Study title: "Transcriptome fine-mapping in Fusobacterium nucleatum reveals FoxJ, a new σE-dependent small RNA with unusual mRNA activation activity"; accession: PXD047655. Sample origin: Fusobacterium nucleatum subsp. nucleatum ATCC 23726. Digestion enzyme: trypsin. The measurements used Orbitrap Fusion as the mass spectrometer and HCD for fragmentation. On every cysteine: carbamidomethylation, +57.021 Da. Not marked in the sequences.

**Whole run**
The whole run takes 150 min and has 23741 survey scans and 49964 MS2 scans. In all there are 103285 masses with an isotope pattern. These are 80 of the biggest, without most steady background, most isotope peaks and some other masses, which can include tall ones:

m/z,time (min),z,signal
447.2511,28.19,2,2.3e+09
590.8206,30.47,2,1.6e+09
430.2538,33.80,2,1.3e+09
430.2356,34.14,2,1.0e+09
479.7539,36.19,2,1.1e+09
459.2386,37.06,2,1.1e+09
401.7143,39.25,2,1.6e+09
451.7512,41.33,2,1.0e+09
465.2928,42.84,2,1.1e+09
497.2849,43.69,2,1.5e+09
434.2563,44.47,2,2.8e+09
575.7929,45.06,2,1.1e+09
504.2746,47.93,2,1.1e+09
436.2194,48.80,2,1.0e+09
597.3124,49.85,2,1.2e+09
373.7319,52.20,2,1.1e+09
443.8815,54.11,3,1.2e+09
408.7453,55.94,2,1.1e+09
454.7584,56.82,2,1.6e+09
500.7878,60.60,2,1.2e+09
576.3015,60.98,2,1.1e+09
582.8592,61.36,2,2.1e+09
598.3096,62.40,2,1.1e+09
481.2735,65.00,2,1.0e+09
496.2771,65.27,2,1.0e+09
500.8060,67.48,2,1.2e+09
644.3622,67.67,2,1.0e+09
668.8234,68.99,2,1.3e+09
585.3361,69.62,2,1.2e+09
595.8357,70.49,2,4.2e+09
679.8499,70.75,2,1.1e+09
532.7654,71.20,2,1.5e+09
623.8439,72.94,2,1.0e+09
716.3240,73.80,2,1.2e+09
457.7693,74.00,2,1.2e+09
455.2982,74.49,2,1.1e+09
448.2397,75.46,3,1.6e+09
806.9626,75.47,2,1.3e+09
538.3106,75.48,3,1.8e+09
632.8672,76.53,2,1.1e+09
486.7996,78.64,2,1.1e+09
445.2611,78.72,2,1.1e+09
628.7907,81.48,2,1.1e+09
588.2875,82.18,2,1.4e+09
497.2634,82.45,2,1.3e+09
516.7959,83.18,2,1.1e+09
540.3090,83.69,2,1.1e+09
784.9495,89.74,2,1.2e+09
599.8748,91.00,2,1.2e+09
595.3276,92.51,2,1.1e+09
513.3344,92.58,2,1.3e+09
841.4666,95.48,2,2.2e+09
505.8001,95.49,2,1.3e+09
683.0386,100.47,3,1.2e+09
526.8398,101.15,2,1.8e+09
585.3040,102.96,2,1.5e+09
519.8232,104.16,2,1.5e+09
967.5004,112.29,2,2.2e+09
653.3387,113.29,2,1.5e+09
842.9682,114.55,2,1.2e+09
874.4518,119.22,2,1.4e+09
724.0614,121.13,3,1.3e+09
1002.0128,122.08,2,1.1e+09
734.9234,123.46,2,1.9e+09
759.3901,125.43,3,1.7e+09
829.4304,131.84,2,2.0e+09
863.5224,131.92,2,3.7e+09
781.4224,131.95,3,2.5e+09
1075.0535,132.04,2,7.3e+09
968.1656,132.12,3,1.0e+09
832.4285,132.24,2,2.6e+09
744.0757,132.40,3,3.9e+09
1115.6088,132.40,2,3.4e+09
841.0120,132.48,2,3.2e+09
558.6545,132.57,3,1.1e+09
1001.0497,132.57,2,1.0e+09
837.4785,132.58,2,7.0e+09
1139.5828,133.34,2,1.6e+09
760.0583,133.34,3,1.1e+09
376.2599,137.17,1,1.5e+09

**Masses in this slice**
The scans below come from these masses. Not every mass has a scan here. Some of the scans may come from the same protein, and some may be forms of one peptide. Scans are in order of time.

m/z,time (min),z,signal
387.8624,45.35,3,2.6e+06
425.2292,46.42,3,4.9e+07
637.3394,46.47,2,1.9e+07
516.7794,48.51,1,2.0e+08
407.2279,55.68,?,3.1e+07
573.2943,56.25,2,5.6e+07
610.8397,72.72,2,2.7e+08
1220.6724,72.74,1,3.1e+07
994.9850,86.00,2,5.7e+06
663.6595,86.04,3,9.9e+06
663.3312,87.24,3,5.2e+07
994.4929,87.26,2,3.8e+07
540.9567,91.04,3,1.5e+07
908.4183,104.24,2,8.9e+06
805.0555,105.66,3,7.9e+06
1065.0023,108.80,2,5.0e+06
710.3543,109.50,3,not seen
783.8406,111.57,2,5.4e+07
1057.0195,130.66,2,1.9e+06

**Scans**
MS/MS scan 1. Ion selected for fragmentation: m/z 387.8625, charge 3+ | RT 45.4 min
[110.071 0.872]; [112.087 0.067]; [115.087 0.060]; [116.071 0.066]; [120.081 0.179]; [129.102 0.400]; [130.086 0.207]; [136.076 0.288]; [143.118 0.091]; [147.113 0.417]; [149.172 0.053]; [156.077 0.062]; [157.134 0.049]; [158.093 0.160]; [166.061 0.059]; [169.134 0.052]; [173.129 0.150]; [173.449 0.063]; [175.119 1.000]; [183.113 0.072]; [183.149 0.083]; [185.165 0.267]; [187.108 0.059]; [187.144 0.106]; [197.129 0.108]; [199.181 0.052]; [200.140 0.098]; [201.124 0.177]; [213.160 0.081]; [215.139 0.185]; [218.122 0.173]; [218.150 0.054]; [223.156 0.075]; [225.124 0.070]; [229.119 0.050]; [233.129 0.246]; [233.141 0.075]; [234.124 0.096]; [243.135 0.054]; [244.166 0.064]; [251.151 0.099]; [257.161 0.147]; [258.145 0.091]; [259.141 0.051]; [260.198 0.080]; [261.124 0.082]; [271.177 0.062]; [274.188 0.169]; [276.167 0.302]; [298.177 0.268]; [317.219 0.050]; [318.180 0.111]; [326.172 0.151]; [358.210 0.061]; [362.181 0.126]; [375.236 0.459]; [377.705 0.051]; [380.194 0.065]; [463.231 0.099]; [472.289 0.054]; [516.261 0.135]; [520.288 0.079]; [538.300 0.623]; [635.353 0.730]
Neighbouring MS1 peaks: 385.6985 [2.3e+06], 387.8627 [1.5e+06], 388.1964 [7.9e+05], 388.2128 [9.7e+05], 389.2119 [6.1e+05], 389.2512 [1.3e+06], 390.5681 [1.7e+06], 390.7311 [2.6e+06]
Proposed sequence: M(+15.99)ELHPYTVR
Estimated confidence: 99%
Protein: glycerophosphodiester phosphodiesterase (glpQ, D5REY0)
What each peak is: 175.12 y(1), 110.07 immonium H, 635.35 y(5), 538.30 y(4), 375.24 y(3), 136.08 immonium Y, 233.13 internal PY-28, 215.14 internal EL-28, 201.12 internal TV, 274.19 y(2), 158.09 y(1)-17, 326.17 b(3)-64, 173.13 internal TV-28, 257.16 y(2)-17, 362.18 internal ELH-18, 318.18 y(5)^2, 463.23 b(4)-64, 251.15 internal LH, 261.12 internal PY, 520.29 y(4)-18, 223.16 internal LH-28, 183.11 internal TV-18, 225.12 internal EL-18, 112.09 immonium R-17, 380.19 internal ELH, 358.21 y(3)-17, 243.14 internal EL, 377.71 y(6)-18^2

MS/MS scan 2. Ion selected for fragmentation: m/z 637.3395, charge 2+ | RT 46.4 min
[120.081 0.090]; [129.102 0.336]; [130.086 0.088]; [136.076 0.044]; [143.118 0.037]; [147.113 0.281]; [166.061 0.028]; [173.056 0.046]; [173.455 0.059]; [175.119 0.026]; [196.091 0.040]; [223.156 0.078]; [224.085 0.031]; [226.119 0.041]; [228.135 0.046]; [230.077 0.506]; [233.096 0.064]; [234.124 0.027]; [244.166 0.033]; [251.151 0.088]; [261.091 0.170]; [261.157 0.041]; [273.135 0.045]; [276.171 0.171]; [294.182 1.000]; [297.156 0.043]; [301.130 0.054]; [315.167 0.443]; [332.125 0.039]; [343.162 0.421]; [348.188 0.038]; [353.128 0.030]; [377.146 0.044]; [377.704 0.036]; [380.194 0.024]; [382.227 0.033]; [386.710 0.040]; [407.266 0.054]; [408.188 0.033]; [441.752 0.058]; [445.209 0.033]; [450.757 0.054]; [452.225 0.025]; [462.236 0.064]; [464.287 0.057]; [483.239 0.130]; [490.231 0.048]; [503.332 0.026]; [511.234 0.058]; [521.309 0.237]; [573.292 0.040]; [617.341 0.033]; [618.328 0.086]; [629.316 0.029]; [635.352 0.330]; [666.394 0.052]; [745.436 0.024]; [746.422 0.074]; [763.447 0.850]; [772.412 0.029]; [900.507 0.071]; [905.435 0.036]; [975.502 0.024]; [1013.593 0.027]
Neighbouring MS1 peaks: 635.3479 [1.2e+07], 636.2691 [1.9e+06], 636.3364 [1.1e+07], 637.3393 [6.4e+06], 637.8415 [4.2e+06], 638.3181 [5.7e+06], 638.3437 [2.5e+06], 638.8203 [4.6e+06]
Proposed sequence: MELHPYTVRK
Estimated confidence: 99%
Protein: glycerophosphodiester phosphodiesterase (glpQ, D5REY0)
What each peak is: 763.45 y(6), 129.10 y(1)-18, 147.11 y(1), 261.09 b(2), 483.24 a(4), 130.09 y(1)-17, 746.42 y(6)-17, 900.51 y(7), 233.10 a(2), 441.75 y(7)-18^2, 511.23 b(4), 450.76 y(7)^2, 666.39 y(5), 136.08 immonium Y, 382.23 y(6)^2, 617.34 internal PYTVR, 1013.59 y(8), 503.33 y(4), 745.44 y(6)-18, 380.19 internal ELH

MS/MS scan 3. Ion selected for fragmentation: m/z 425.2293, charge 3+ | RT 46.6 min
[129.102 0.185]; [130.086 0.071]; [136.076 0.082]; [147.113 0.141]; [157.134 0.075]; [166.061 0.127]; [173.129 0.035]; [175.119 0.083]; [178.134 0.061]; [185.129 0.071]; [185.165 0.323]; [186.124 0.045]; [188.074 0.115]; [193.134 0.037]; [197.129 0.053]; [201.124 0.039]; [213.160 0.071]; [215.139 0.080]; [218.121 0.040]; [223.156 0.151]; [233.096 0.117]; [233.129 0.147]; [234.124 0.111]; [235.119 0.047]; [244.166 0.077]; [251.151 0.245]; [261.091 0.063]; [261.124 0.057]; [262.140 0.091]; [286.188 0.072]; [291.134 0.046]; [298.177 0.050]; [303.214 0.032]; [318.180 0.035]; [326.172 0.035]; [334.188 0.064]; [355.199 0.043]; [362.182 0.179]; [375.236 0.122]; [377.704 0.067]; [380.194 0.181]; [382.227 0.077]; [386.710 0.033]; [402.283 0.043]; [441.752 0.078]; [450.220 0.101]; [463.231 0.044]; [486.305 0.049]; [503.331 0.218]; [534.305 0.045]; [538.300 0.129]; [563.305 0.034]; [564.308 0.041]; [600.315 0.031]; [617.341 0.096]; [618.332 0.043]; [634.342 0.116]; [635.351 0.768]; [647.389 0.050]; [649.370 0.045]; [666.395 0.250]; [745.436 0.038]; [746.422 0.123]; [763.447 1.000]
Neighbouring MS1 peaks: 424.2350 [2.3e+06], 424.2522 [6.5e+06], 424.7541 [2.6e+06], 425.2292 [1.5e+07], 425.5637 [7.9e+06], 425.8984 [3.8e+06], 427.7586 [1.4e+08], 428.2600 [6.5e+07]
Same neutral mass as scan 2, in a different charge state and at about the same time. Recurring here: scan 2's b(2), y(1), y(4), y(5), y(6) and y(6)^2.
Proposed sequence: MELHPYTVRK
Estimated confidence: 99%
Protein: glycerophosphodiester phosphodiesterase (glpQ, D5REY0)
What each peak is: 763.45 y(6), 666.40 y(5), 503.33 y(4), 129.10 y(1)-18, 380.19 internal ELH, 362.18 internal ELH-18, 147.11 y(1), 746.42 y(6)-17, 233.10 a(2), 617.34 internal PYTVR, 136.08 immonium Y, 441.75 y(7)-18^2, 382.23 y(6)^2, 286.19 y(2)-17, 130.09 y(1)-17, 261.09 b(2), 486.31 y(4)-17, 649.37 y(5)-17, 402.28 y(3), 745.44 y(6)-18, 193.13 y(3)-17^2, 563.31 y(9)-17^2, 303.21 y(2)

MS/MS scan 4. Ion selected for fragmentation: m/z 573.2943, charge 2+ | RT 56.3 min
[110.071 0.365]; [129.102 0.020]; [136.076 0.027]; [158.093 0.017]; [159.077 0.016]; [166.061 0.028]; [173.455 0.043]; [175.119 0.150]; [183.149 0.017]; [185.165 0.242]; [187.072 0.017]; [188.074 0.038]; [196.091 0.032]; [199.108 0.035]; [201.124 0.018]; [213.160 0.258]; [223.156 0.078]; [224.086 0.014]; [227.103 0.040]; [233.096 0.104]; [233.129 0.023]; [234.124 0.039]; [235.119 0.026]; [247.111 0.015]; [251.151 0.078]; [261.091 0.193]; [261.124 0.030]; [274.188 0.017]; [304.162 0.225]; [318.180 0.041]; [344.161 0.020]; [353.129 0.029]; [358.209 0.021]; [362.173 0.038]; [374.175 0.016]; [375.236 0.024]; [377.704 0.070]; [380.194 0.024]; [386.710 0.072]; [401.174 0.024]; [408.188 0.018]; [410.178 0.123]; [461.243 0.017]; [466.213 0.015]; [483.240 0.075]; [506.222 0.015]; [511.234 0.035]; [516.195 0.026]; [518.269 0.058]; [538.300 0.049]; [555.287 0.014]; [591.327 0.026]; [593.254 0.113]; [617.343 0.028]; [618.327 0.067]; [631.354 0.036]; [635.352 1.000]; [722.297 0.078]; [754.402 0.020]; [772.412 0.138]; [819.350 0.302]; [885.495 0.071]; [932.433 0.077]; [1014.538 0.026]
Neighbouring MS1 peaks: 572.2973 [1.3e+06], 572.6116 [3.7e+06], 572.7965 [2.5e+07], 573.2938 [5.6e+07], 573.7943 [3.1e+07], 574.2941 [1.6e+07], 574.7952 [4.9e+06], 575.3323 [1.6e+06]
Against scan 1, this peptide measures about 15.99 Da lighter. Shared peaks include that scan's y(1), y(2), y(3), y(4), y(5) and y(5)^2.
Proposed sequence: MELHPYTVR
Estimated confidence: 99%
Protein: glycerophosphodiester phosphodiesterase (glpQ, D5REY0)
What each peak is: 635.35 y(5), 110.07 immonium H, 261.09 b(2), 175.12 y(1), 772.41 y(6), 233.10 a(2), 223.16 internal LH-28, 251.15 internal LH, 483.24 a(4), 386.71 y(6)^2, 885.50 y(7), 377.70 y(6)-18^2, 618.33 y(5)-17, 538.30 y(4), 318.18 y(5)^2, 362.17 internal PYT, 511.23 b(4), 261.12 internal PY, 617.34 y(5)-18, 136.08 immonium Y, 1014.54 y(8), 235.12 internal HP, 375.24 y(3), 380.19 internal ELH, 233.13 internal PY-28, 358.21 y(3)-17, 344.16 internal PYT-18, 754.40 y(6)-18, 201.12 internal TV, 274.19 y(2), 158.09 y(1)-17, 461.24 internal PYTV, 374.18 b(3)

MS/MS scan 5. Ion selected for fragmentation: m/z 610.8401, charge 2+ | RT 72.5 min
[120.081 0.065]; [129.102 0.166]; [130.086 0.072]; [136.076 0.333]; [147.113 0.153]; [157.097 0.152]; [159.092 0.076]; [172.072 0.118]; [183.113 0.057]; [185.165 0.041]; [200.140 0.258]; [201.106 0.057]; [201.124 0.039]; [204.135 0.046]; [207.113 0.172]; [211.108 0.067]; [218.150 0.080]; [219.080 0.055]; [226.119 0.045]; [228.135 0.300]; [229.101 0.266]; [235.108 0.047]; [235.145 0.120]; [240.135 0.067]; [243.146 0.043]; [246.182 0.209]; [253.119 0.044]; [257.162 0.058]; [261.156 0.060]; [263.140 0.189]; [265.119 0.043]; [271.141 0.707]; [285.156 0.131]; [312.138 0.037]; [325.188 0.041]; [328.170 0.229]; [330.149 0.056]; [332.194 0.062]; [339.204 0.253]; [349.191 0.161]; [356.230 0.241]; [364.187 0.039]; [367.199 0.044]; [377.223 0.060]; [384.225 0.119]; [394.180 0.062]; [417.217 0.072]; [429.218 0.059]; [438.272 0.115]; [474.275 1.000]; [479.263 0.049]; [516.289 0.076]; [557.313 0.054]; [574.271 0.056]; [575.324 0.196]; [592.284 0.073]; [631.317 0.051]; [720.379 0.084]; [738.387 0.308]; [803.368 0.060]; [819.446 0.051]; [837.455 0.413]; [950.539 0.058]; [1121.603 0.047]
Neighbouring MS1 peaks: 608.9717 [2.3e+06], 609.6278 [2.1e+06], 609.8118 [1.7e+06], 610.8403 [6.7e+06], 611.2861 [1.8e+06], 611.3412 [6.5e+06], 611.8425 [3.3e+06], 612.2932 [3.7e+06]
Proposed sequence: VGNIVYTPMVK
Estimated confidence: 99%
Protein: glycerophosphodiester phosphodiesterase (glpQ, D5REY0)
What each peak is: 474.28 y(4), 271.14 b(3), 837.46 y(7), 136.08 immonium Y, 738.39 y(6), 228.14 internal NI, 229.10 internal PM, 200.14 internal NI-28, 356.23 a(4), 328.17 internal PMV, 246.18 y(2), 575.32 y(5), 263.14 internal VY, 129.10 a(2), 147.11 y(1), 157.10 b(2), 285.16 internal GNI, 235.15 internal VY-28, 384.23 b(4), 172.07 internal GN, 720.38 y(6)-18, 130.09 y(1)-17, 377.22 y(3), 429.22 internal TPMV, 950.54 y(8), 201.11 internal PM-28, 330.15 internal TPM, 557.31 y(5)-18, 819.45 y(7)-18, 1121.60 y(10), 367.20 b(4)-17, 265.12 internal YT, 243.15 a(3), 364.19 internal VYT, 312.14 internal TPM-18

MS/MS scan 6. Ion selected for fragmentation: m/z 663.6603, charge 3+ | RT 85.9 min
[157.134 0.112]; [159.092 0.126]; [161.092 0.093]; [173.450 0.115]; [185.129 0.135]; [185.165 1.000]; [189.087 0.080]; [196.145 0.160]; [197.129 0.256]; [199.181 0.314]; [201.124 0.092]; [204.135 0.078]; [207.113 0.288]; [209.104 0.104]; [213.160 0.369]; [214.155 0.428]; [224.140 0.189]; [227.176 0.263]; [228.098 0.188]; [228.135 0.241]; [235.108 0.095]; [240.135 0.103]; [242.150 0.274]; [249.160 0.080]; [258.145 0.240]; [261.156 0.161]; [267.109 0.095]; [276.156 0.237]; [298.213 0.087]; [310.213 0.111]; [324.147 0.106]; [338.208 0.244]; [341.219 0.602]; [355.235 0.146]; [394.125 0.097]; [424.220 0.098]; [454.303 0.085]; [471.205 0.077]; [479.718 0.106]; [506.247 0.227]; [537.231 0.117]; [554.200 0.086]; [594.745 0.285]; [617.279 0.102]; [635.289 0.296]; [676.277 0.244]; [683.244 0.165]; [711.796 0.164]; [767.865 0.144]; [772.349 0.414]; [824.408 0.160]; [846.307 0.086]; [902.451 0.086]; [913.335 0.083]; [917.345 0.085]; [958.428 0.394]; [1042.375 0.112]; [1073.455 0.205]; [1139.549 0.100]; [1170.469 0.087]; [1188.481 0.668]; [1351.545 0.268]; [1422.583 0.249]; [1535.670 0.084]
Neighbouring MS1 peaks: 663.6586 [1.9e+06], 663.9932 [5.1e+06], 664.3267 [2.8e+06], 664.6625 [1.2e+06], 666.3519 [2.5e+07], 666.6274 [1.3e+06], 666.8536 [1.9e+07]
Proposed sequence: LVQLIAYN(+0.98)DWHETEEK
Estimated confidence: 99%
Protein: glycerophosphodiester phosphodiesterase (glpQ, D5REY0)
What each peak is: 185.17 a(2), 1188.48 y(9), 341.22 b(3), 214.16 internal QL-28, 772.35 y(6), 958.43 y(7), 213.16 b(2), 199.18 internal LI-28, 635.29 y(5), 207.11 internal AY-28, 594.75 y(9)^2, 242.15 internal QL, 1351.55 y(10), 227.18 internal LI, 1422.58 y(11), 676.28 y(10)^2, 228.14 internal VQ, 258.15 y(2)-18, 276.16 y(2), 506.25 y(4), 1073.46 y(8), 711.80 y(11)^2, 355.24 internal QLI, 185.13 internal IA, 159.09 immonium W, 537.23 y(8)^2, 157.13 internal IA-28, 479.72 y(7)^2, 324.15 internal WH, 617.28 y(5)-18, 394.13 internal YN(+0.98)D, 235.11 internal AY, 267.11 internal HE, 298.21 internal LIA, 1170.47 y(9)-18, 554.20 internal N(+0.98)DWH, 454.30 b(4), 1535.67 y(12), 471.21 y(7)-17^2

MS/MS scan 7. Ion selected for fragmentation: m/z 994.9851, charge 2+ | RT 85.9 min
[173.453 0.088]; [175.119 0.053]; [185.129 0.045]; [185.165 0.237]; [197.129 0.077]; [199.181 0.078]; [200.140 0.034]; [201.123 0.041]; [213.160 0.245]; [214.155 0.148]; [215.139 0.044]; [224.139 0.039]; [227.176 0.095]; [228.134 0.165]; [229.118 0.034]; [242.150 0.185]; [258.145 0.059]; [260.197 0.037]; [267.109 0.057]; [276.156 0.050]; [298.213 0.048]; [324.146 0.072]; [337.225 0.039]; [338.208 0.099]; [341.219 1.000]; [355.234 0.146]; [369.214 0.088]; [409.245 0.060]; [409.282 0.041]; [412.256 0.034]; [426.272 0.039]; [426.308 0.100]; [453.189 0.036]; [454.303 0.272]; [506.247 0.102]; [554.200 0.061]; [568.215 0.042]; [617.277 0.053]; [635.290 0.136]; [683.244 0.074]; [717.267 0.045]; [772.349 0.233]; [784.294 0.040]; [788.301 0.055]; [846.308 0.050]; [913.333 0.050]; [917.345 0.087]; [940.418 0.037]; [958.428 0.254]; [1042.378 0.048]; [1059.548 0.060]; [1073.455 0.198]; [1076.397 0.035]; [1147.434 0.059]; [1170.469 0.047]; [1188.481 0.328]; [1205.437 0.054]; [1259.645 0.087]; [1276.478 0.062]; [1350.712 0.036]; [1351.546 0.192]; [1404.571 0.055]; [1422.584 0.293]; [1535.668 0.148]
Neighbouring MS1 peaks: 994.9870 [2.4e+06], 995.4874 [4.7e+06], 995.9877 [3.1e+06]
The same neutral mass as scan 6, in a different charge state and at about the same time. Recurring here: that scan's y(5), y(6), y(7), y(8), y(9), y(10), y(11) and y(12).
Proposed sequence: LVQLIAYN(+0.98)DWHETEEK
Estimated confidence: 99%
Protein: glycerophosphodiester phosphodiesterase (glpQ, D5REY0)
What each peak is: 341.22 b(3), 1188.48 y(9), 1422.58 y(11), 454.30 b(4), 958.43 y(7), 213.16 b(2), 185.17 a(2), 772.35 y(6), 1073.46 y(8), 1351.55 y(10), 242.15 internal QL, 228.13 internal VQ, 214.16 internal QL-28, 1535.67 y(12), 355.23 internal QLI, 635.29 y(5), 506.25 y(4), 426.31 a(4), 227.18 internal LI, 199.18 internal LI-28, 324.15 internal WH, 554.20 internal N(+0.98)DWH, 258.15 y(2)-18, 267.11 internal HE, 1404.57 y(11)-18, 617.28 y(5)-18, 276.16 y(2), 298.21 internal LIA, 1170.47 y(9)-18, 185.13 internal IA, 568.22 internal DWHE, 426.27 internal QLIA, 940.42 y(7)-18, 453.19 internal WHE, 200.14 internal VQ-28

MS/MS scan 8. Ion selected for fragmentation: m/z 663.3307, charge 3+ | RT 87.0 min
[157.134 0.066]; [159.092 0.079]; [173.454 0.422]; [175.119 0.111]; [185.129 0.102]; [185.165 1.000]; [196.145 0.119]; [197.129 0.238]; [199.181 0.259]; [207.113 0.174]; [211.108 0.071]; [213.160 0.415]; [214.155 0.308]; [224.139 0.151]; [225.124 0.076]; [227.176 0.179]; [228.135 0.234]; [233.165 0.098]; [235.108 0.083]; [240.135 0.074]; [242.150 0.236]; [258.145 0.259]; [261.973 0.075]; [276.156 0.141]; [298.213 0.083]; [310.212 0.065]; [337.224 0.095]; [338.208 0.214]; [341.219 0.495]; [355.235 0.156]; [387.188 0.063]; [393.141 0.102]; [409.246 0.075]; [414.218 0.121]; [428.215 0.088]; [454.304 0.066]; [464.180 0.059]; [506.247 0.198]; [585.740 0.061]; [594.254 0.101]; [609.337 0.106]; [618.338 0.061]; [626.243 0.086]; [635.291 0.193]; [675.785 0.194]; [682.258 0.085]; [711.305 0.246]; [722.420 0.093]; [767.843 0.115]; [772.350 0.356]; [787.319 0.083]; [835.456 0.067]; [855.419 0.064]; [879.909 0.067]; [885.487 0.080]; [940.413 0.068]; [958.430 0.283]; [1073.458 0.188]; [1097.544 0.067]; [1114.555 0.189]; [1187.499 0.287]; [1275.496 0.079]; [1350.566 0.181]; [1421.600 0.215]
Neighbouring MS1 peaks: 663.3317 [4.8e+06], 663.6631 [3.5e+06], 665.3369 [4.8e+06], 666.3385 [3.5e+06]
Against scan 7, this peptide measures about 0.99 Da lighter. Shared peaks include scan 7's b(3), b(4), y(2), y(4), y(5), y(6), y(7) and y(8). Shifted by that mass: that scan's y(9) to 1187.50, y(10) to 1350.57, y(11) to 1421.60.
Proposed sequence: LVQLIAYNDWHETEEK
Estimated confidence: 99%
Protein: glycerophosphodiester phosphodiesterase (glpQ, D5REY0)
What each peak is: 185.17 a(2), 341.22 b(3), 213.16 b(2), 772.35 y(6), 214.16 internal QL-28, 1187.50 y(9), 958.43 y(7), 199.18 internal LI-28, 258.15 y(2)-18, 711.31 y(11)^2, 242.15 internal QL, 228.14 internal VQ, 1421.60 y(11), 506.25 y(4), 675.79 y(10)^2, 635.29 y(5), 1073.46 y(8), 1350.57 y(10), 227.18 internal LI, 207.11 internal AY-28, 355.24 internal QLI, 276.16 y(2), 767.84 y(12)^2, 185.13 internal IA, 393.14 internal YND, 594.25 y(9)^2, 298.21 internal LIA, 235.11 internal AY, 159.09 immonium W, 940.41 y(7)-18, 879.91 y(14)-17^2, 454.30 b(4), 157.13 internal IA-28, 387.19 y(3)-18, 585.74 y(9)-17^2, 464.18 internal AYND

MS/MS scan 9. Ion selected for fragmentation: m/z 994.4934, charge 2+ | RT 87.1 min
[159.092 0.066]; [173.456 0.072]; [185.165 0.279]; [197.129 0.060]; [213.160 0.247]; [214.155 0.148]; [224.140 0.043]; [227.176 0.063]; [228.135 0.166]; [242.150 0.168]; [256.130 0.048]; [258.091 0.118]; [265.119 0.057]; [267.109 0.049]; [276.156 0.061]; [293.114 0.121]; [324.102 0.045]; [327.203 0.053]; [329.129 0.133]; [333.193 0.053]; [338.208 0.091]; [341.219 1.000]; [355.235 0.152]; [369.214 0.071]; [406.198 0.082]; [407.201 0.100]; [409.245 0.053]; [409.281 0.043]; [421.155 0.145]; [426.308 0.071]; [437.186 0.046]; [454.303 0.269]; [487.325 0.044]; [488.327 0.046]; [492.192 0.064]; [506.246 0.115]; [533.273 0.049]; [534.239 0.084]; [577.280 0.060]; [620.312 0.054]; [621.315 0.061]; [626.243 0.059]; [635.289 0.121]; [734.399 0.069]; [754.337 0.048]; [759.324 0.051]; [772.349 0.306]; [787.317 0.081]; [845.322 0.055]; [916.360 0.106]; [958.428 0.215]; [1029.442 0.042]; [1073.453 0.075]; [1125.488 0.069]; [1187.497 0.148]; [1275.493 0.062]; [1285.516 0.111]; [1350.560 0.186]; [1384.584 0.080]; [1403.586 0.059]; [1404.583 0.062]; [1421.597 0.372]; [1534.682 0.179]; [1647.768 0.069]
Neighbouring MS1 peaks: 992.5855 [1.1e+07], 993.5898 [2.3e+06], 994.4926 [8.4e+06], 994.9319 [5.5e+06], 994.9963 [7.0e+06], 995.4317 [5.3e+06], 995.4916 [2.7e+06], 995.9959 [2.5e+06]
Same neutral mass as scan 8, at another charge and at about the same time. The peaks in common include that scan's y(4), y(5), y(6), y(7), y(8), y(9), y(10) and y(11).
Proposed sequence: LVQLIAYNDWHETEEK
Estimated confidence: 99%
Protein: glycerophosphodiester phosphodiesterase (glpQ, D5REY0)
What each peak is: 341.22 b(3), 1421.60 y(11), 772.35 y(6), 185.17 a(2), 454.30 b(4), 213.16 b(2), 958.43 y(7), 1350.56 y(10), 1534.68 y(12), 242.15 internal QL, 228.14 internal VQ, 355.24 internal QLI, 214.16 internal QL-28, 1187.50 y(9), 635.29 y(5), 506.25 y(4), 1073.45 y(8), 426.31 a(4), 1647.77 y(13), 159.09 immonium W, 227.18 internal LI, 1404.58 y(11)-17, 276.16 y(2), 1403.59 y(11)-18, 267.11 internal HE, 754.34 y(6)-18
Likely co-fragmented peptide: APCYLVCGYNEEEAWK [z=2] - 329.13 b(3), 333.19 y(2), 492.19 b(4), 533.27 y(4), 1125.49 y(9), 1285.52 y(10), 1384.58 y(11)

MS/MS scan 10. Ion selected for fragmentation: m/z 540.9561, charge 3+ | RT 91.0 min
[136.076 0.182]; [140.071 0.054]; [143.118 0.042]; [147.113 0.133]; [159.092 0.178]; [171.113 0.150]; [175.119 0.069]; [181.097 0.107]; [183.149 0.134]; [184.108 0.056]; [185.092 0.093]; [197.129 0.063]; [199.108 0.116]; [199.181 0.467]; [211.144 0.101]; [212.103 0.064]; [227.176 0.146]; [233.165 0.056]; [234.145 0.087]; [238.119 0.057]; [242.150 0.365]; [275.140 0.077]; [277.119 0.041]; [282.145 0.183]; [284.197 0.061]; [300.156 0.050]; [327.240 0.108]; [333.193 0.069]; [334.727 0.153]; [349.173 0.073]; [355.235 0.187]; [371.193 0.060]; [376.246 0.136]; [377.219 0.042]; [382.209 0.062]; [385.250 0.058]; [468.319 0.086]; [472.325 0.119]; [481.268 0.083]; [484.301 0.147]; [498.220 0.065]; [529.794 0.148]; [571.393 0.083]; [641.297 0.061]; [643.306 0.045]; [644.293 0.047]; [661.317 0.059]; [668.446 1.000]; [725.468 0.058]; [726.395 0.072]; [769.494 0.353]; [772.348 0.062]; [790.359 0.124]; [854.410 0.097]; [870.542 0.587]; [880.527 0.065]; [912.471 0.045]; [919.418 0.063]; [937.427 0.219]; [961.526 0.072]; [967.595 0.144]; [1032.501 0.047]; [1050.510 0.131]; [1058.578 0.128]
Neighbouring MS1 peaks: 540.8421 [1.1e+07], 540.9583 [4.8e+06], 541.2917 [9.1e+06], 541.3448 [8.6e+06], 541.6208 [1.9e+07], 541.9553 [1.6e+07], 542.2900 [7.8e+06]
Proposed sequence: QTAVYPN(+0.98)RFPLWK
Estimated confidence: 40%
Also possible: other (60%)
Protein: glycerophosphodiester phosphodiesterase (glpQ, D5REY0), if the peptide is right
What each peak is: 136.08 immonium Y, 159.09 immonium W, 529.79 y(8)^2, 147.11 y(1), 1058.58 y(8), 481.27 y(7)^2, 961.53 y(7), 333.19 y(2), 212.10 b(2)-18, 382.21 b(4)-18, 643.31 b(6)-17

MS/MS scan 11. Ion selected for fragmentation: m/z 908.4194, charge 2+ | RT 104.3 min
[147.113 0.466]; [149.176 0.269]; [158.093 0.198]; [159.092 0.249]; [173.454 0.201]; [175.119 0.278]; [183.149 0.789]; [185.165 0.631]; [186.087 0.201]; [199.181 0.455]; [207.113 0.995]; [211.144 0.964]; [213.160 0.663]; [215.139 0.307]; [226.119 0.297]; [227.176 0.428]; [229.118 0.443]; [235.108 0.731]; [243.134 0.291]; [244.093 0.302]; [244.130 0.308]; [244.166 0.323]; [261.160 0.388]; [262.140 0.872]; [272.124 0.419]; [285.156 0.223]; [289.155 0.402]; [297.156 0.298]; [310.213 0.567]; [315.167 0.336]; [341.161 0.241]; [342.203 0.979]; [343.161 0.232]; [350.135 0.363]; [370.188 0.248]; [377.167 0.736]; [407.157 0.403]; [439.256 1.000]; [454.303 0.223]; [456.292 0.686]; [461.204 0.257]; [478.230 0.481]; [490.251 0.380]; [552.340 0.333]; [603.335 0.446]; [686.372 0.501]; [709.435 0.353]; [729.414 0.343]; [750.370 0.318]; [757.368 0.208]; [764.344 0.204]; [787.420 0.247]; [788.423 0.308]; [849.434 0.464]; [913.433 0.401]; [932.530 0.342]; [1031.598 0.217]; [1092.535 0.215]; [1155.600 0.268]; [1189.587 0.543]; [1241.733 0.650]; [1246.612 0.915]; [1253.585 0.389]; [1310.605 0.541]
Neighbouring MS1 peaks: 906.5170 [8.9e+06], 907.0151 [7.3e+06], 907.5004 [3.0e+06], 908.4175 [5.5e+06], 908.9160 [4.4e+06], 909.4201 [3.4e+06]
Proposed sequence: YADGVGPGWYM(+15.99)LIDDK
Estimated confidence: 99%
Protein: glycerophosphodiester phosphodiesterase (glpQ, D5REY0)
What each peak is: 207.11 a(2), 342.20 internal LID, 1246.61 y(11)-64, 262.14 y(2), 377.17 y(3), 235.11 b(2), 1189.59 y(10)-64, 1310.61 y(11), 686.37 y(6)-64, 147.11 y(1), 849.43 y(7)-64, 603.34 y(5), 272.12 internal DGV, 407.16 b(4), 913.43 y(7), 1253.59 y(10), 490.25 y(4), 350.14 b(3), 750.37 y(6), 244.13 y(2)-18, 244.09 internal ADG, 159.09 immonium W, 341.16 internal PGW, 343.16 internal ADGV, 1092.54 y(9)-64, 764.34 internal PGWYM(+15.99)L

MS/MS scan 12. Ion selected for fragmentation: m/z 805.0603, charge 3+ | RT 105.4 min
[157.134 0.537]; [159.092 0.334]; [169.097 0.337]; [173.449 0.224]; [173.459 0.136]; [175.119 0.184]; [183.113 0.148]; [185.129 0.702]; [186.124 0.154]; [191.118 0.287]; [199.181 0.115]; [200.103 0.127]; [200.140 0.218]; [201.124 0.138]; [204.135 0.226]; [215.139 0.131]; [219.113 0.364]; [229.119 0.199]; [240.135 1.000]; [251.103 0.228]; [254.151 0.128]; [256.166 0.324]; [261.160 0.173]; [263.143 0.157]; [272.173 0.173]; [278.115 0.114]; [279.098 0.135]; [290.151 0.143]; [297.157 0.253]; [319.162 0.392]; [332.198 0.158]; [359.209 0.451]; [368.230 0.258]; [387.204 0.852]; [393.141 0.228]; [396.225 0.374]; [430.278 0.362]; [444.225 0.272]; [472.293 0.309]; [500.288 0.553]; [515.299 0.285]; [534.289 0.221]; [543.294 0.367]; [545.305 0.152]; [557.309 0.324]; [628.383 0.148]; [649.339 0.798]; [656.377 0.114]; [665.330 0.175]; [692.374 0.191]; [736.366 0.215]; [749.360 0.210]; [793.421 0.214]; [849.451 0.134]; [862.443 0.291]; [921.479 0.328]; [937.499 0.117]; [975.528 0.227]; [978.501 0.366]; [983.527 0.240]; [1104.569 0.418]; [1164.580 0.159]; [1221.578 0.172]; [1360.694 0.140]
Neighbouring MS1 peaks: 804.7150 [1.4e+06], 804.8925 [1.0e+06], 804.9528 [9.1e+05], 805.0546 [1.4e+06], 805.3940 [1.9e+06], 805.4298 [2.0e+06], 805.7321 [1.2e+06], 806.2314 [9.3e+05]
Proposed sequence: ALAFAQQADYLEQDLAMSKDGK
Estimated confidence: 90%
Protein: glycerophosphodiester phosphodiesterase (glpQ, D5REY0)
What each peak is: 185.13 b(2), 157.13 a(2), 319.16 y(3), 256.17 b(3), 204.14 y(2), 534.29 y(5), 736.37 y(7), 665.33 y(6), 1221.58 y(11), 186.12 y(2)-18, 849.45 y(8)
Likely co-fragmented peptide: LDSVGYHSLEM(+15.99)WGGATFDAALR [z=3] - 175.12 y(1), 229.12 b(2), 430.28 y(4), 545.31 y(5), 692.37 y(6), 793.42 y(7), 921.48 y(9), 978.50 y(10), 1164.58 y(11)

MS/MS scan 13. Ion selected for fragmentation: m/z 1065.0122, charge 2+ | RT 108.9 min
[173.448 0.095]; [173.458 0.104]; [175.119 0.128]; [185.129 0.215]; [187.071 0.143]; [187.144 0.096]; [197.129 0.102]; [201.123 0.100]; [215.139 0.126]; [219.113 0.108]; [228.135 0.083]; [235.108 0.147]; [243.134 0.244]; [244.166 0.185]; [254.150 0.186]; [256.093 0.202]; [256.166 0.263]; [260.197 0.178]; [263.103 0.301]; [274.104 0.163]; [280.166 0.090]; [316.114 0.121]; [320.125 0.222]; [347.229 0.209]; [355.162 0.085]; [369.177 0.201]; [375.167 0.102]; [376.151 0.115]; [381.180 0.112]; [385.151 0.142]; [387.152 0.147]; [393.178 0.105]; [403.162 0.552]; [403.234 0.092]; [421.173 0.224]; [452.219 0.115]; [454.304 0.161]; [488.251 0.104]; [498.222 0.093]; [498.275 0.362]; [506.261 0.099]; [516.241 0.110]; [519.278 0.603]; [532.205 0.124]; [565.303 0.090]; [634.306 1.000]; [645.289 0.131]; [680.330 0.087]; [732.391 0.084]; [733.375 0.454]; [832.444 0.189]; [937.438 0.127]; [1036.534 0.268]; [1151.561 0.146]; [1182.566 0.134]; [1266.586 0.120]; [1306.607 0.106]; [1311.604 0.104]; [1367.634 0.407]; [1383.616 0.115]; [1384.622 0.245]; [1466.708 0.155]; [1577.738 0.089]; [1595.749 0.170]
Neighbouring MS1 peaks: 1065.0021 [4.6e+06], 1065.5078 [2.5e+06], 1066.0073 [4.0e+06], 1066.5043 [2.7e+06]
Relative to scan 12, this peptide measures about 284.15 Da lighter. The peaks in common include that scan's b(2) and b(3). Shifted by that mass: scan 12's y(6) to 381.18 (y(3) here), y(7) to 452.22 (y(4) here), y(8) to 565.30 (y(5) here), y(11) to 937.44 (y(8) here).
Proposed sequence: ALAFAQQADYLEQDLAM(+15.99)SK
Estimated confidence: 90%
Protein: glycerophosphodiester phosphodiesterase (glpQ, D5REY0)
What each peak is: 256.17 b(3), 185.13 b(2), 937.44 y(8), 452.22 y(4), 381.18 y(3), 403.23 b(4), 565.30 y(5), 680.33 y(6)
Likely co-fragmented peptide: FDGTIEVTDDGFVVNGDSIK [z=2] - 260.20 y(2), 263.10 b(2), 320.13 b(3), 347.23 y(3), 421.17 b(4), 519.28 y(5), 732.39 y(7)

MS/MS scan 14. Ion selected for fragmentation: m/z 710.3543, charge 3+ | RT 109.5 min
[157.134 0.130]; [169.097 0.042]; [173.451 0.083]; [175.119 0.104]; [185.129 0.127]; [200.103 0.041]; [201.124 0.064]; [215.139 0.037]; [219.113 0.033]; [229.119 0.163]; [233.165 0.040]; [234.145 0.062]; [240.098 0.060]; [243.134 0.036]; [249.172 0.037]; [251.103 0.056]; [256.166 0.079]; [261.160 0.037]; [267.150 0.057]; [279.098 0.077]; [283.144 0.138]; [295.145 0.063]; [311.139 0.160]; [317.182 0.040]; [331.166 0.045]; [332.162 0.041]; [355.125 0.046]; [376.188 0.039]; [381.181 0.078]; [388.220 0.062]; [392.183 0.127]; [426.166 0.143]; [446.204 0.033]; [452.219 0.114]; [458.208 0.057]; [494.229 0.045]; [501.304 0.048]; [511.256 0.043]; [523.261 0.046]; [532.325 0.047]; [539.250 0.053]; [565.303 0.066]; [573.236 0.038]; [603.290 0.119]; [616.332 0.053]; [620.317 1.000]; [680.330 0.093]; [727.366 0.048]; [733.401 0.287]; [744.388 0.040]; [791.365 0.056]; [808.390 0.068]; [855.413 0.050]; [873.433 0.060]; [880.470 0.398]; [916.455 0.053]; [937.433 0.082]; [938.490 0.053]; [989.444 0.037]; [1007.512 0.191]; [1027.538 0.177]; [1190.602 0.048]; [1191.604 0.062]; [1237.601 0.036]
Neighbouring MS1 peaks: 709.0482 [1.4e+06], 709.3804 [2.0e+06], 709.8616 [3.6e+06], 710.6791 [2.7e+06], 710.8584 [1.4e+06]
Same neutral mass as scan 13, at another charge. The peaks in common include that scan's b(2), b(3), y(3), y(4), y(5), y(6) and y(8).
Proposed sequence: ALAFAQQADYLEQDLAM(+15.99)SK
Estimated confidence: 90%
Protein: glycerophosphodiester phosphodiesterase (glpQ, D5REY0)
What each peak is: 157.13 a(2), 185.13 b(2), 452.22 y(4), 680.33 y(6), 937.43 y(8), 256.17 b(3), 381.18 y(3), 808.39 y(7), 565.30 y(5), 388.22 y(4)-64, 234.15 y(2), 873.43 y(8)-64, 791.37 y(7)-17, 916.46 b(9), 616.33 y(6)-64, 501.30 y(5)-64, 744.39 y(7)-64, 317.18 y(3)-64

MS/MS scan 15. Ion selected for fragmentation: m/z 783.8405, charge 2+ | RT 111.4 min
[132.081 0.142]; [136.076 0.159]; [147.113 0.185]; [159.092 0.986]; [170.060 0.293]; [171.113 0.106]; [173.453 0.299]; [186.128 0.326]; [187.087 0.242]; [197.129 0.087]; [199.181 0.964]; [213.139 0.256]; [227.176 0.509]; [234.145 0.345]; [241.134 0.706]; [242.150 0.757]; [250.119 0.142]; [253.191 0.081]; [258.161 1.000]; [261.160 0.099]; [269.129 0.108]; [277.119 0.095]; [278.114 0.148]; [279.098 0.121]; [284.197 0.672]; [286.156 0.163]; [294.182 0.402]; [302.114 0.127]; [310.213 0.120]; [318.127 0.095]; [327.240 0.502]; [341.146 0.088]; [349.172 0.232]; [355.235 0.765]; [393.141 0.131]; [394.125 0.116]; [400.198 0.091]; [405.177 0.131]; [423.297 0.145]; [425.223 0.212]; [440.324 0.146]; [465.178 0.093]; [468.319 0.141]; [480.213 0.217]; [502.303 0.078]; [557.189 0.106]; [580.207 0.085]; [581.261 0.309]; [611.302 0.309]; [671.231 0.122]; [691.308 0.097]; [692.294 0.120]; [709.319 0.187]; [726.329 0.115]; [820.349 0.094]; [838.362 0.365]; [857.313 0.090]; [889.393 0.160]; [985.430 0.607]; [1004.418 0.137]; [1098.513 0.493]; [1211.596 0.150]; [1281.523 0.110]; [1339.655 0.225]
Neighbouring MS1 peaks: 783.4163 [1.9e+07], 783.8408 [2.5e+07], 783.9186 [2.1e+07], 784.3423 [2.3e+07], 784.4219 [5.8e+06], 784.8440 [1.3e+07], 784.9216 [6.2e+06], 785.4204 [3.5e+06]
Proposed sequence: WVNYDYDWMFK
Estimated confidence: 99%
Protein: glycerophosphodiester phosphodiesterase (glpQ, D5REY0)
What each peak is: 258.16 a(2), 159.09 immonium W, 294.18 y(2), 611.30 y(4), 425.22 y(3), 147.11 y(1), 286.16 b(2), 889.39 y(6), 136.08 immonium Y, 1004.42 y(7), 393.14 internal NYD, 394.13 internal DYD, 726.33 y(5), 1281.52 y(9), 557.19 internal YDYD, 465.18 internal YDW, 400.20 b(3), 580.21 internal DYDW
Likely co-fragmented peptide: ILGAILFEQTMDSK [z=2] - 227.18 b(2), 234.15 y(2), 284.20 b(3), 349.17 y(3), 355.24 b(4), 468.32 b(5), 480.21 y(4), 581.26 y(5), 709.32 y(6), 838.36 y(7), 985.43 y(8), 1098.51 y(9), 1211.60 y(10), 1339.66 y(12)

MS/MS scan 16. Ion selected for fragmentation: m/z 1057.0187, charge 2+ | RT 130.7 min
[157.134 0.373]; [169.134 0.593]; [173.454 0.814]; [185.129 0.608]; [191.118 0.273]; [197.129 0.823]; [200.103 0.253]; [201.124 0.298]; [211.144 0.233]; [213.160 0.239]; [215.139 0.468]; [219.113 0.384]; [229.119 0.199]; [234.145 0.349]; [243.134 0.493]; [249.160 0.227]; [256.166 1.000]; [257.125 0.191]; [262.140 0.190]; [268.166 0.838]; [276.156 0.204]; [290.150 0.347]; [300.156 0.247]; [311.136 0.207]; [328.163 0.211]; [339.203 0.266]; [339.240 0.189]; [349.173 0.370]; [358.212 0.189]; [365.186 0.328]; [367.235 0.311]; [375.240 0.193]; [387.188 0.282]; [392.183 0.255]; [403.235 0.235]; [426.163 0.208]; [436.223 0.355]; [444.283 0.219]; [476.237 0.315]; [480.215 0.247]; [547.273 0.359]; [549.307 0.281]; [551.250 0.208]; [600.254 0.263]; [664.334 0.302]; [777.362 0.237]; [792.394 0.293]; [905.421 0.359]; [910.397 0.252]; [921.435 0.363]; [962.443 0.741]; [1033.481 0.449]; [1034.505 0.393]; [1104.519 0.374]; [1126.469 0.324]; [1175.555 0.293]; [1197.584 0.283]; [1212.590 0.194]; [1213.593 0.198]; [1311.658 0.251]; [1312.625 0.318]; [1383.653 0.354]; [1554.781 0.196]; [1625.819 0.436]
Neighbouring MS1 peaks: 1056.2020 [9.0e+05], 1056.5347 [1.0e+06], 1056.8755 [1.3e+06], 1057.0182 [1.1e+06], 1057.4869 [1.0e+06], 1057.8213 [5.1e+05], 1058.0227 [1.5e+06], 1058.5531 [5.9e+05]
Relative to scan 13, this peptide measures about 15.99 Da lighter. Recurring here: that scan's b(2), b(3) and b(4). Shifted by that mass: that scan's y(3) to 365.19, y(4) to 436.22, y(5) to 549.31, y(6) to 664.33, y(8) to 921.44.
Proposed sequence: ALAFAQQADYLEQDLAMSK
Estimated confidence: 99%
Protein: glycerophosphodiester phosphodiesterase (glpQ, D5REY0)
What each peak is: 256.17 b(3), 185.13 b(2), 157.13 a(2), 921.44 y(8), 436.22 y(4), 1383.65 y(12), 234.15 y(2), 290.15 internal AFA, 365.19 y(3), 664.33 y(6), 792.39 y(7), 1197.58 y(10), 549.31 y(5), 392.18 internal DYL, 300.16 internal DLA, 403.24 b(4), 328.16 internal AQQ, 375.24 a(4)
Likely co-fragmented peptide: ELVSALEEHFGVTAAAPVAVAAAGGATEAAEEK [z=3] - 243.13 b(2), 276.16 y(2), 476.24 y(4), 547.27 y(5), 777.36 y(7), 905.42 y(9), 962.44 y(10), 1033.48 y(11), 1104.52 y(12), 1175.56 y(13), 1212.59 b(11), 1311.66 b(12), 1554.78 b(15), 1625.82 b(16)

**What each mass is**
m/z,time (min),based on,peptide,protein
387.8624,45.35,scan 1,M(+15.99)ELHPYTVR,glpQ
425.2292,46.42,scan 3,MELHPYTVRK,glpQ
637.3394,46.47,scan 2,MELHPYTVRK,glpQ
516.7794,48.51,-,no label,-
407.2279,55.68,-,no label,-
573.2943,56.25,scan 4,MELHPYTVR,glpQ
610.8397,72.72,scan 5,VGNIVYTPMVK,glpQ
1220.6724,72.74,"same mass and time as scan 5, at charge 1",VGNIVYTPMVK,glpQ
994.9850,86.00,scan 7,LVQLIAYN(+0.98)DWHETEEK,glpQ
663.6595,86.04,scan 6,LVQLIAYN(+0.98)DWHETEEK,glpQ
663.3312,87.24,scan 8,LVQLIAYNDWHETEEK,glpQ
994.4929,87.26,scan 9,LVQLIAYNDWHETEEK,glpQ
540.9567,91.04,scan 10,QTAVYPN(+0.98)RFPLWK (only a guess),"glpQ, if the peptide is right"
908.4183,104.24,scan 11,YADGVGPGWYM(+15.99)LIDDK,glpQ
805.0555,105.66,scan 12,ALAFAQQADYLEQDLAMSKDGK,glpQ
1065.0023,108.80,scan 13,ALAFAQQADYLEQDLAM(+15.99)SK,glpQ
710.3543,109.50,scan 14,ALAFAQQADYLEQDLAM(+15.99)SK,glpQ
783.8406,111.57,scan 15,WVNYDYDWMFK,glpQ
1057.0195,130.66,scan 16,ALAFAQQADYLEQDLAMSK,glpQ

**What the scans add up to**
- Scans 1, 2, 3, 4, 5, 6, 7, 8, 9, 11, 12, 13, 14, 15 and 16: 8 peptides of glycerophosphodiester phosphodiesterase (glpQ, D5REY0). These scans cover residues 46-67, 226-241, 247-257, 267-282, 286-296 and 303-312 of its 357 residues. Scan 10 may belong here too.